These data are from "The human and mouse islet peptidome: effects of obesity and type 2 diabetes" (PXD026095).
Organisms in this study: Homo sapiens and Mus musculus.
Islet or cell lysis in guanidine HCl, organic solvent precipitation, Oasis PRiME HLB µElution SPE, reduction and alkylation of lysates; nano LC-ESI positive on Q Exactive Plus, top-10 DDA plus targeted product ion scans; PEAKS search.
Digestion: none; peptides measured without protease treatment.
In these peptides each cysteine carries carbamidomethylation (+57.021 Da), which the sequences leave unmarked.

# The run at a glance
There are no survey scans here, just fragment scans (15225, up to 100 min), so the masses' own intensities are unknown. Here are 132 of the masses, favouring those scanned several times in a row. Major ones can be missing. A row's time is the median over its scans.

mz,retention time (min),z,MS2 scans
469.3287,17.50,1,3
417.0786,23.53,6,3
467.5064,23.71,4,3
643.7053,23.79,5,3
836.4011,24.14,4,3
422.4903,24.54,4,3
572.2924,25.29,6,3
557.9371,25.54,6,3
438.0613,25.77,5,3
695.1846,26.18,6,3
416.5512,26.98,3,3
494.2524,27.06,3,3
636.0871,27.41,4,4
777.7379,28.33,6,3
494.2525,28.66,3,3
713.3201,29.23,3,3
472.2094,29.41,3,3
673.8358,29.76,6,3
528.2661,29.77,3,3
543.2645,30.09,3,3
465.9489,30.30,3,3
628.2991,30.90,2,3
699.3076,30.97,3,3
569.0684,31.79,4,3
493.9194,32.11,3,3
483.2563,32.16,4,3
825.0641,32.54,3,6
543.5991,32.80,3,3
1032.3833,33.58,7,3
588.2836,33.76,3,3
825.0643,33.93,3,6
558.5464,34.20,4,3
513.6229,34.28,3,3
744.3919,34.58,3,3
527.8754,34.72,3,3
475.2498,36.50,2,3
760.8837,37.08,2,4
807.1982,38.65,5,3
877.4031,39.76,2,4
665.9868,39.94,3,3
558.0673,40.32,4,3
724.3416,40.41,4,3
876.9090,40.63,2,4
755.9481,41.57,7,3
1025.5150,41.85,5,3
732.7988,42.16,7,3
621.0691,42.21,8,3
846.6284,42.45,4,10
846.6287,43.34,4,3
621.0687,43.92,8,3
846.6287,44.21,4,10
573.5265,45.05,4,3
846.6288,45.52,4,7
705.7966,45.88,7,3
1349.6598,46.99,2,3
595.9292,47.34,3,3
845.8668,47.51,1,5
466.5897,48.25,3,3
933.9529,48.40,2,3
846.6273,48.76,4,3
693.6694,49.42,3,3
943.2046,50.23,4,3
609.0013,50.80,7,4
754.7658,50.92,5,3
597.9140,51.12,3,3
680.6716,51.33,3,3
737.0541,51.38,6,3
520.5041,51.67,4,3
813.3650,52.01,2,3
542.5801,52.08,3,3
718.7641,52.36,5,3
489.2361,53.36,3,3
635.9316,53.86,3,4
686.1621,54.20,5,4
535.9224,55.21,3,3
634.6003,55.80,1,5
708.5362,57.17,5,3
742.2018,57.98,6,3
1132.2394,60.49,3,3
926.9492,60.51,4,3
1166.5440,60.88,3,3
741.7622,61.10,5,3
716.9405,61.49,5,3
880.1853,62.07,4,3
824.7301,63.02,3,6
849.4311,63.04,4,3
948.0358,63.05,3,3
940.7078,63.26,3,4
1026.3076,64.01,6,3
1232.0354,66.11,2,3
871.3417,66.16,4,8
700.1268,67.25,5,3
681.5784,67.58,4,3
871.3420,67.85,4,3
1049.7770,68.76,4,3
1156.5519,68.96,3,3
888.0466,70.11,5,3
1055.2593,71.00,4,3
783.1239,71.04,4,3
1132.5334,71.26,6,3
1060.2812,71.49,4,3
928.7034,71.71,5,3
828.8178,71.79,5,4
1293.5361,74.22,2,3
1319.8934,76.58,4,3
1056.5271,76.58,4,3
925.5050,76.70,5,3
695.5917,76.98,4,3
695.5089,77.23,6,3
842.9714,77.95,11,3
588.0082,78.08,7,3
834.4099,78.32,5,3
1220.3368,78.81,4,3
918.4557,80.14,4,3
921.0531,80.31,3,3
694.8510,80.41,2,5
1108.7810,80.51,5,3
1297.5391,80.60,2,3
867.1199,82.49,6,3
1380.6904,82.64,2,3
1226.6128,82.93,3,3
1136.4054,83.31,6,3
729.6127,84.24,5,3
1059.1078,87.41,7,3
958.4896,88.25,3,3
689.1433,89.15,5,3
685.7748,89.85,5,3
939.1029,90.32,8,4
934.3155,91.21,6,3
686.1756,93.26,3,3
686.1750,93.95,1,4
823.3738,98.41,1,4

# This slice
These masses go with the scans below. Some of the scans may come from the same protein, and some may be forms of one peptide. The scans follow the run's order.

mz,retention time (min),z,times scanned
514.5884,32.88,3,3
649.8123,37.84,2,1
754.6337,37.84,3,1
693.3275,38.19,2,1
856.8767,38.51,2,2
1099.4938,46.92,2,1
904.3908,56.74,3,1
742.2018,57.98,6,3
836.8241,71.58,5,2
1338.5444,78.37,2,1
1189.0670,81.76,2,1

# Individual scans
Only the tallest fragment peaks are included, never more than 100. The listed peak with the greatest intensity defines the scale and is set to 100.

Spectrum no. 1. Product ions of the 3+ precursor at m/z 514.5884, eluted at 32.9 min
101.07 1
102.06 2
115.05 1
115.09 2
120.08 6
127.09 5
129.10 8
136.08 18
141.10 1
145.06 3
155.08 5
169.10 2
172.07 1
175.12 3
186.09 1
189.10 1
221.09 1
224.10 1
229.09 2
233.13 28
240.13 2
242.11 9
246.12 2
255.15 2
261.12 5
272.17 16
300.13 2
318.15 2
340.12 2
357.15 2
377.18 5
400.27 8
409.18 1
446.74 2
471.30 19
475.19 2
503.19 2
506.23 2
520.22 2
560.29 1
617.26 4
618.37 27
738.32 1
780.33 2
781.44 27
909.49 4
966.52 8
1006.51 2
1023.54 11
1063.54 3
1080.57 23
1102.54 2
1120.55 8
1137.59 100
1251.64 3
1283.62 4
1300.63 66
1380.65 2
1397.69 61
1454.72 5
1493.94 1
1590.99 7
What it could be:
1. SGPYGGGGQYFAKPR - 0.99
From: Heterogeneous nuclear ribonucleoprotein A1 (HNRNPA1, P09651, Homo sapiens)
Peak identities: 101.07 is Imm-Q, 115.05 is internal GG, 120.08 is Imm-F, 127.09 is internal GP-CO, 136.08 is Imm-Y, 145.06 is b2, 155.08 is internal GP, 172.07 is internal GGG, 175.12 is y1, 186.09 is internal GQ, 221.09 is internal YG, 224.10 is b3-H2O, 229.09 is internal GGGG, 233.13 is internal PY-CO, 242.11 is b3, 255.15 is y2-NH3, 261.12 is internal PY, 272.17 is y2, 300.13 is internal GGGQ, 318.15 is internal GPY, 400.27 is y3, 446.74 is y7-NH3 2+, 471.30 is y4, 618.37 is y5, 781.44 is y6, 909.49 is y7, 966.52 is y8, 1006.51 is y9-NH3, 1023.54 is y9, 1063.54 is y10-NH3, 1080.57 is y10, 1120.55 is y11-NH3, 1137.59 is y11, 1283.62 is y12-NH3, 1300.63 is y12, 1380.65 is y13-NH3, 1397.69 is y13, 1454.72 is y14

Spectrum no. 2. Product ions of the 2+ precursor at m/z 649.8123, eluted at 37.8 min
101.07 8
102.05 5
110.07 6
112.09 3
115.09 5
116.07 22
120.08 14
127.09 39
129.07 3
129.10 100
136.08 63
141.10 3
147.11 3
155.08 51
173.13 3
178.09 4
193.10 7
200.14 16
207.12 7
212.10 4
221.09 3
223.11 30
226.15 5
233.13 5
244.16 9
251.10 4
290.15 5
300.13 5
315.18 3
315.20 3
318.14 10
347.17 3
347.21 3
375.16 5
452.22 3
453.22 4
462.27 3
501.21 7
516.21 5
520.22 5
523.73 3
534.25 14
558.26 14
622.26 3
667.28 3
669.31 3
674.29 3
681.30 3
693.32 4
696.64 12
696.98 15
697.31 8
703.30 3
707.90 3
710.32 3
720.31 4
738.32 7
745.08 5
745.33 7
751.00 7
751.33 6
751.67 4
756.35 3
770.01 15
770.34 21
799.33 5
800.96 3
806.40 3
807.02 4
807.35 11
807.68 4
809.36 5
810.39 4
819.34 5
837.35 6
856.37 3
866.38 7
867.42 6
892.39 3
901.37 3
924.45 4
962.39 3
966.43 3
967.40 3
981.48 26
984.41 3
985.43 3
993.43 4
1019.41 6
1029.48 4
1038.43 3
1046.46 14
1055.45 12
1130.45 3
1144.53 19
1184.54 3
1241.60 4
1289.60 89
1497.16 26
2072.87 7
What it could be:
1. GPYGGGGQYFAKP - 0.99
From: Heterogeneous nuclear ribonucleoprotein A1 (HNRNPA1, P09651, Homo sapiens) (or a close relative)
Peak identities: 101.07 is Imm-Q, 116.07 is y1, 120.08 is Imm-F, 127.09 is a2, 136.08 is Imm-Y, 155.08 is b2, 226.15 is y2-H2O, 244.16 is y2, 290.15 is a3, 300.13 is b3-H2O, 315.20 is y3, 318.14 is b3, 347.17 is a4, 347.21 is internal FAK, 375.16 is b4, 462.27 is y4, 674.29 is b8, 819.34 is b9-H2O, 837.35 is b9, 924.45 is y9, 967.40 is b10-NH3, 981.48 is y10, 1038.43 is b11-NH3, 1055.45 is b11, 1144.53 is y11, 1241.60 is y12

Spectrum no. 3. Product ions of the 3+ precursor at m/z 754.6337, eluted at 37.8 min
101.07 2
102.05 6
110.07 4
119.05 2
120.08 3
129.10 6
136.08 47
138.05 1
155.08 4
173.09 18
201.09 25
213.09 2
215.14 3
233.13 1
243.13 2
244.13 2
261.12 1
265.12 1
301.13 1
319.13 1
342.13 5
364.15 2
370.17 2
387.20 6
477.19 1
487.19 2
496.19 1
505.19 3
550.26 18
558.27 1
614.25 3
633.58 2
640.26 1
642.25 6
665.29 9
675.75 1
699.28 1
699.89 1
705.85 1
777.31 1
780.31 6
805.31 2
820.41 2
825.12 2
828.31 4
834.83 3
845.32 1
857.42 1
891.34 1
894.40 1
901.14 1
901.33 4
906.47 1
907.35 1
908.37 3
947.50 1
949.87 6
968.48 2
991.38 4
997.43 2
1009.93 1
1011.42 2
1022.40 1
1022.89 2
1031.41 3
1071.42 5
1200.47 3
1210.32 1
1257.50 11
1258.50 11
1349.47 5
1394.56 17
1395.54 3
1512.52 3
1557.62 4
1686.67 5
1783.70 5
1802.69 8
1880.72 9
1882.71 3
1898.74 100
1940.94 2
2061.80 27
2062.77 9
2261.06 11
What it could be:
1. AEYPDEYHGEYQDDYPRD - 0.99
From: Calponin-3 (CNN3, Q15417, Homo sapiens)
Peak identities: 101.07 is Imm-Q, 102.05 is Imm-E, 110.07 is Imm-H, 136.08 is Imm-Y, 173.09 is a2, 201.09 is b2, 213.09 is internal PD, 233.13 is internal YP-CO, 261.12 is internal YP, 301.13 is internal YH, 342.13 is internal PDE, 364.15 is b3, 370.17 is y3-NH3, 387.20 is y3, 487.19 is internal EYHG, 505.19 is internal EYPD, 550.26 is y4, 633.58 is y15 3+, 642.25 is internal PDEYH, 665.29 is y5, 780.31 is y6, 834.83 is y13-H2O 2+, 891.34 is y7-NH3, 908.37 is y7, 949.87 is y15 2+, 1022.40 is y16-H2O 2+, 1022.89 is y16-NH3 2+, 1031.41 is y16 2+, 1071.42 is y8, 1200.47 is y9, 1257.50 is y10, 1258.50 is y10 13C, 1394.56 is y11, 1557.62 is y12, 1686.67 is y13, 1880.72 is y15-H2O, 1898.74 is y15, 2061.80 is y16

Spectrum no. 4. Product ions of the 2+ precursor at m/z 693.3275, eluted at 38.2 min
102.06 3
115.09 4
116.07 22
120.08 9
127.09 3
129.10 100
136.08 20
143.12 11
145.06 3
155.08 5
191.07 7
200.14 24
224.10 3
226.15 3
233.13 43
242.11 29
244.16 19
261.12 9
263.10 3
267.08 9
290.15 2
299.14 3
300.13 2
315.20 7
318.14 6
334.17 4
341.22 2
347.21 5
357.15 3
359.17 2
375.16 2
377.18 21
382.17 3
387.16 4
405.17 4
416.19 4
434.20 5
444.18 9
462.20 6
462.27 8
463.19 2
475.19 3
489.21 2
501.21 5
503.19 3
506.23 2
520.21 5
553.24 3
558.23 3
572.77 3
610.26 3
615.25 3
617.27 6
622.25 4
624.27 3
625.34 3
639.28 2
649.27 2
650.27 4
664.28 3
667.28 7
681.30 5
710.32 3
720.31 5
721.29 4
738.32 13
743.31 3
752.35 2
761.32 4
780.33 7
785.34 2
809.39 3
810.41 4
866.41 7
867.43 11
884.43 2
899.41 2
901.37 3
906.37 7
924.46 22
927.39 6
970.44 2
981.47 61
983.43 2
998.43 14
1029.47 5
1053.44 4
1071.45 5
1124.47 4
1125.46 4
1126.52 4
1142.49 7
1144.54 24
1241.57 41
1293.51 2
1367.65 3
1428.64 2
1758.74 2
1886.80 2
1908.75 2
Against scan 2, this peptide measures about 87.03 Da heavier. Recurring here: scan 2's y1, y2, y3, y4, y9, y10 and y11. Shifted by that mass: scan 2's b2 to 242.11 (b3 here), b3 to 405.17 (b4 here), b4 to 462.20 (b5 here), b8 to 761.32 (b9 here), b11 to 1142.49 (b12 here).
What it could be:
1. SGPYGGGGQYFAKP - 0.99
From: Heterogeneous nuclear ribonucleoprotein A1 (HNRNPA1, P09651, Homo sapiens) (or a close relative)
Peak identities: 116.07 is y1, 120.08 is Imm-F, 127.09 is internal GP-CO, 136.08 is Imm-Y, 145.06 is b2, 155.08 is internal GP, 200.14 is internal AK, 224.10 is b3-H2O, 226.15 is y2-H2O, 233.13 is internal PY-CO, 242.11 is b3, 244.16 is y2, 261.12 is internal PY, 300.13 is internal GGGQ, 315.20 is y3, 318.14 is internal GPY, 347.21 is internal FAK, 375.16 is internal GPYG, 377.18 is a4, 382.17 is internal YFA, 387.16 is b4-H2O, 405.17 is b4, 434.20 is a5, 444.18 is b5-H2O, 462.20 is b5, 462.27 is y4, 489.21 is internal PYGGGG, 501.21 is b6-H2O, 558.23 is b7-H2O, 572.77 is y11 2+, 615.25 is b8-H2O, 625.34 is y5, 743.31 is b9-H2O, 761.32 is b9, 810.41 is y7, 867.43 is y8, 906.37 is b10-H2O, 924.46 is y9, 981.47 is y10, 1053.44 is b11-H2O, 1071.45 is b11, 1124.47 is b12-H2O, 1125.46 is b12-NH3, 1142.49 is b12, 1144.54 is y11

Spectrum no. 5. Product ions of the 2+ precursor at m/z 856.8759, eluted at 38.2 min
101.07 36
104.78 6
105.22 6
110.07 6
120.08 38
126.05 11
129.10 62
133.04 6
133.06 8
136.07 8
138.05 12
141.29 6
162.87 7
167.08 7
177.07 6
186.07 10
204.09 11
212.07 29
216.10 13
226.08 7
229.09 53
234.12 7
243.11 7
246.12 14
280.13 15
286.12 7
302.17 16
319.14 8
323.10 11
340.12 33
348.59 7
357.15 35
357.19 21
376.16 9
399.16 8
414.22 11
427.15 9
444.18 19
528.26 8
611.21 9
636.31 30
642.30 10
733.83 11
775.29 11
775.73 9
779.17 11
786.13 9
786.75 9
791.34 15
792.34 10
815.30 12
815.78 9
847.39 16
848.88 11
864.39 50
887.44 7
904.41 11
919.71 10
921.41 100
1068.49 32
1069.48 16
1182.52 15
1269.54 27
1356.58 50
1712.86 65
What it could be:
1. NNQSSNFGPMKGGNFGG - 0.99
From: Heterogeneous nuclear ribonucleoprotein A1 (HNRNPA1, P09651, Homo sapiens) (or a close relative)
Peak identities: 101.07 is Imm-Q, 120.08 is Imm-F, 133.06 is y2, 212.07 is b2-NH3, 216.10 is internal QS, 229.09 is b2, 243.11 is internal NQ, 280.13 is y3, 286.12 is internal GPM, 319.14 is internal NFG, 340.12 is b3-NH3, 357.15 is b3, 357.19 is internal PMK, 376.16 is y4-H2O, 414.22 is internal GPMK, 427.15 is b4-NH3, 444.18 is b4, 636.31 is y7, 733.83 is y15-H2O 2+, 775.29 is b7-NH3, 791.34 is y16-NH3 2+, 792.34 is b7, 847.39 is y9-NH3, 864.39 is y9, 904.41 is y10-NH3, 921.41 is y10, 1068.49 is y11, 1182.52 is y12, 1269.54 is y13, 1356.58 is y14

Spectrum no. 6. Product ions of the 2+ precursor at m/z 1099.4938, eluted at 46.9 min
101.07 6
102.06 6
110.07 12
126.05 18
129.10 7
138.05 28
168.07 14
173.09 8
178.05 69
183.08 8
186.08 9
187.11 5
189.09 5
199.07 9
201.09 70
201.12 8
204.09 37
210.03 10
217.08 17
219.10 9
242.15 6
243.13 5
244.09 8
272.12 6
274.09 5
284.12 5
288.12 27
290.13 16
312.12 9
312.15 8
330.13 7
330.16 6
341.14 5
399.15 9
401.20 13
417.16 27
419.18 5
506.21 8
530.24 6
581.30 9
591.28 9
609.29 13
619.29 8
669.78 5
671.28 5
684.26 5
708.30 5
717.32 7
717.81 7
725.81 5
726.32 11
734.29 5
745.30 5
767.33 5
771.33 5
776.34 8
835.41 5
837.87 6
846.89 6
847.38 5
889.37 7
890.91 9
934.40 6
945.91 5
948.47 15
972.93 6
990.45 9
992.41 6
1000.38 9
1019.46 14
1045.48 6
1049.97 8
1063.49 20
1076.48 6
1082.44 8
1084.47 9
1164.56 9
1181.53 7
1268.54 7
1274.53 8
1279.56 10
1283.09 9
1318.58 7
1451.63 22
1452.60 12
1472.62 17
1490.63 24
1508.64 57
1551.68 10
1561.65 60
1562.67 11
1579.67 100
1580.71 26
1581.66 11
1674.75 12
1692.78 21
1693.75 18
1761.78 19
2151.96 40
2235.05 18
What it could be:
1. ELQTHPELDTDGDGALSEAEA - 0.99
From: Glucosidase 2 subunit beta (PRKCSH, P14314, Homo sapiens)
Peak identities: 101.07 is Imm-Q, 102.06 is a1, 110.07 is Imm-H, 189.09 is internal DT-CO, 199.07 is internal DT-H2O, 201.09 is y2-H2O, 201.12 is internal LS, 217.08 is internal DT, 219.10 is y2, 242.15 is internal LQ, 243.13 is b2, 244.09 is internal DGA, 272.12 is y3-H2O, 288.12 is internal SEA, 290.13 is y3, 312.12 is internal EAE-H2O, 312.15 is internal LDT-H2O, 330.13 is internal EAE, 330.16 is internal LDT, 401.20 is internal ALSE, 417.16 is internal SEAE, 419.18 is y4, 506.21 is y5, 581.30 is a5, 591.28 is b5-H2O, 609.29 is b5, 619.29 is y6, 717.32 is b13-H2O 2+, 717.81 is b13-NH3 2+, 726.32 is b13 2+, 835.41 is b7, 837.87 is b16-H2O 2+, 846.89 is b16 2+, 945.91 is b18-H2O 2+, 948.47 is b8, 990.45 is b19 2+, 1045.48 is b9-H2O, 1063.49 is b9, 1164.56 is b10, 1279.56 is b11, 1318.58 is b12-H2O, 1451.63 is b13, 1490.63 is b14-H2O, 1508.64 is b14, 1551.68 is a15, 1561.65 is b15-H2O, 1562.67 is b15-NH3, 1579.67 is b15, 1674.75 is b16-H2O, 1692.78 is b16, 1761.78 is b17-H2O

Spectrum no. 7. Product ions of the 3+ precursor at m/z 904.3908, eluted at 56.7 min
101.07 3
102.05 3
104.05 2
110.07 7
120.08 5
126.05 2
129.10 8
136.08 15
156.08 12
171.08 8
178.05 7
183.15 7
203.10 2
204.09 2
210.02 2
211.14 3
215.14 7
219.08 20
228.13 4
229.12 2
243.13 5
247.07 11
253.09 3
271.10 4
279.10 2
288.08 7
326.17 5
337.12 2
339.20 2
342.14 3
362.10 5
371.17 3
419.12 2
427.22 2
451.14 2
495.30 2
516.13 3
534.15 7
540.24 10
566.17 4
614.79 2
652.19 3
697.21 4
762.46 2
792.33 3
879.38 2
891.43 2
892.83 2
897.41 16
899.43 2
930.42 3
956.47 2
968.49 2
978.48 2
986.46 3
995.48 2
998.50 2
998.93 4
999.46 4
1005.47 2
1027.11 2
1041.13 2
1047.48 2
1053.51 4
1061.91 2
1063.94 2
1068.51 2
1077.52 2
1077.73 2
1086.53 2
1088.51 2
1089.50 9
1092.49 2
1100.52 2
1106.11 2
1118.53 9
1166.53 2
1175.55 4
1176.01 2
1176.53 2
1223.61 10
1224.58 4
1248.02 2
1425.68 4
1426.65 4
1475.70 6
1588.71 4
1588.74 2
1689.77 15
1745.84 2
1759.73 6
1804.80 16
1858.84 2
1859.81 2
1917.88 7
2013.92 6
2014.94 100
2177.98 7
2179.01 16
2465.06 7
What it could be:
1. DMDGDYPIDTYSDGLRPPYPTADH - 0.99
From: Junction plakoglobin (JUP, P14923, Homo sapiens)
Peak identities: 104.05 is Imm-M, 110.07 is Imm-H, 136.08 is Imm-Y, 156.08 is y1, 183.15 is internal PI-CO, 211.14 is internal PI, 219.08 is a2, 229.12 is internal ID, 247.07 is b2, 253.09 is y2-H2O, 271.10 is y2, 279.10 is internal DY, 288.08 is internal DGD, 326.17 is internal PID, 342.14 is y3, 362.10 is b3, 419.12 is b4, 427.22 is internal PIDT, 451.14 is internal DGDY, 516.13 is b5-H2O, 534.15 is b5, 540.24 is y5, 697.21 is b6, 879.38 is y8-H2O, 897.41 is y8, 999.46 is y18-NH3 2+, 1053.51 is y9, 1089.50 is y19 2+, 1166.53 is y21-H2O 2+, 1175.55 is y21 2+, 1223.61 is y11, 1425.68 is y13, 1588.74 is y14, 1689.77 is y15, 1804.80 is y16, 1917.88 is y17, 2014.94 is y18, 2177.98 is y19, 2465.06 is y22

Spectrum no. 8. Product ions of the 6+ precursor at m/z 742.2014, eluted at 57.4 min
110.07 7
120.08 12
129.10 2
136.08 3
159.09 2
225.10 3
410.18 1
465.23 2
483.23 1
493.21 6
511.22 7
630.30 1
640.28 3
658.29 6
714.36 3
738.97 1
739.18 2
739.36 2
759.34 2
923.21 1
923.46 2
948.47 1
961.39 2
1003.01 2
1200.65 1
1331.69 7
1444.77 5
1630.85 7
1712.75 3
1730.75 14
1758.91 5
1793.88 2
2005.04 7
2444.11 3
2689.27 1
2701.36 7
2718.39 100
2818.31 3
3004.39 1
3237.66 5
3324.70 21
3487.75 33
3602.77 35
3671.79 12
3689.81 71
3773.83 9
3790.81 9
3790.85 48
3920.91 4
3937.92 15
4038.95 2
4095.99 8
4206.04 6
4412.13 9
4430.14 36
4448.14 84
What it could be: no peptide assigned

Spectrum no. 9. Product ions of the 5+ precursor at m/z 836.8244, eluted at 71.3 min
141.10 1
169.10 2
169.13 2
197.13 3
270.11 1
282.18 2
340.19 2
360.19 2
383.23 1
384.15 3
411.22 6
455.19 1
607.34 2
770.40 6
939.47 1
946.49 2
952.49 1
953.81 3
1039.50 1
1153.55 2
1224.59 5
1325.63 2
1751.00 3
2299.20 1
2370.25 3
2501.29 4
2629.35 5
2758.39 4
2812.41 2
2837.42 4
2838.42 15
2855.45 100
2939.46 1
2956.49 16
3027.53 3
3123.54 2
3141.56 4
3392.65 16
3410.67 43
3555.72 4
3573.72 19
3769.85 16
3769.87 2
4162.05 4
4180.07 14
What it could be: no reliable match

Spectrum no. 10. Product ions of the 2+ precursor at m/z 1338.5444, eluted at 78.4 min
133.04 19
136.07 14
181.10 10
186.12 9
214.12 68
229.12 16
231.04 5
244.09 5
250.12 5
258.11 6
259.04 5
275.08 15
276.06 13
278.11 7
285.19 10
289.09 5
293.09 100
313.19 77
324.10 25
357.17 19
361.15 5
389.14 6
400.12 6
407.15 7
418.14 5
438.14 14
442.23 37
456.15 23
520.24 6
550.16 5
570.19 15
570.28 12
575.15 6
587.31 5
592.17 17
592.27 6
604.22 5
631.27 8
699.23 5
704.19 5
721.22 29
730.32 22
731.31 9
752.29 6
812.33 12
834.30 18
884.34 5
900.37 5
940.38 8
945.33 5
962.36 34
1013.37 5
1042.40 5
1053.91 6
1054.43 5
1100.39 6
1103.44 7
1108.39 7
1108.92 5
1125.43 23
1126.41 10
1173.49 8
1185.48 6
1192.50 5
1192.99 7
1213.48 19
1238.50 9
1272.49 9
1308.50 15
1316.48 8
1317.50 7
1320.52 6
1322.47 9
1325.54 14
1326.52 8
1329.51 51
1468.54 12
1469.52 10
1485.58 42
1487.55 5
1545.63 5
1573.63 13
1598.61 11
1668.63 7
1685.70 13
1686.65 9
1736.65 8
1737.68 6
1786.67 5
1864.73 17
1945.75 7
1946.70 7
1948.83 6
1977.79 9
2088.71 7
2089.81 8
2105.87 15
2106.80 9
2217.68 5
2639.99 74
What it could be: unknown

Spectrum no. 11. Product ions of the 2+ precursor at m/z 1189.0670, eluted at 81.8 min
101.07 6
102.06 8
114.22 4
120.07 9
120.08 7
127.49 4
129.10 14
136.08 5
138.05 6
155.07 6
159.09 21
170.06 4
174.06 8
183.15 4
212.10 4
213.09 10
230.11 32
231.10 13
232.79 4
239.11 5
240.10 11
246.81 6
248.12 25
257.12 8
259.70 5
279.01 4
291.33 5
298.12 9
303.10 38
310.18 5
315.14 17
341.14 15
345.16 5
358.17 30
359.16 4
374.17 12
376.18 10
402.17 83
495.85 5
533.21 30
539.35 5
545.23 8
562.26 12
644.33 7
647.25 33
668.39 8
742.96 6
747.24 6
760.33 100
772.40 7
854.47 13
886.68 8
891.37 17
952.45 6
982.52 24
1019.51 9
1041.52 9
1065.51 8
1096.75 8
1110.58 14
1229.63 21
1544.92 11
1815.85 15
What it could be:
1. [+42.0106]-MEVMNLMEQPIKVTEWQQT - 0.99
From: Junction plakoglobin (JUP, P14923, Homo sapiens)
Peak identities: 101.07 is Imm-Q, 102.06 is y1-H2O, 120.07 is y1, 159.09 is Imm-W, 174.06 is b1, 230.11 is y2-H2O, 231.10 is y2-NH3, 248.12 is y2, 257.12 is internal QQ, 303.10 is b2, 315.14 is internal WQ, 345.16 is internal VMN, 358.17 is y3-H2O, 374.17 is a3, 376.18 is y3, 402.17 is b3, 533.21 is b4, 539.35 is internal PIKVT, 545.23 is y4-NH3, 562.26 is y4, 647.25 is b5, 668.39 is internal PIKVTE, 760.33 is b6, 891.37 is b7, 1019.51 is y8, 1065.51 is b17 2+, 1229.63 is y10, 1815.85 is b15

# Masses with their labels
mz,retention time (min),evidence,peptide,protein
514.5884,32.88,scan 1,SGPYGGGGQYFAKPR,HNRNPA1
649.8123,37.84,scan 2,GPYGGGGQYFAKP,HNRNPA1 (or a close relative)
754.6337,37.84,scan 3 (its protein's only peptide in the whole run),AEYPDEYHGEYQDDYPRD,CNN3 (rests on one peptide)
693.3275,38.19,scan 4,SGPYGGGGQYFAKP,HNRNPA1 (or a close relative)
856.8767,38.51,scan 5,NNQSSNFGPMKGGNFGG,HNRNPA1 (or a close relative)
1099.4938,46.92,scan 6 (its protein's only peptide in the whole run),ELQTHPELDTDGDGALSEAEA,PRKCSH (rests on one peptide)
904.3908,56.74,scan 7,DMDGDYPIDTYSDGLRPPYPTADH,JUP
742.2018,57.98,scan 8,unknown,-
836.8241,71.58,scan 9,unknown,-
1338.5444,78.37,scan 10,unknown,-
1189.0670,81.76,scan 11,[+42.0106]-MEVMNLMEQPIKVTEWQQT,JUP

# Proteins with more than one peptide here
- Scans 1, 2, 4 and 5: 4 peptides of Heterogeneous nuclear ribonucleoprotein A1 (HNRNPA1, P09651, Homo sapiens). These scans cover residues 319-335 and 338-352 of its 372 residues. 3 of the peptides could also come from a close relative.
- Scans 7 and 11: 2 peptides of Junction plakoglobin (JUP, P14923, Homo sapiens). These scans cover residues 1-19 and 719-742 of its 745 residues.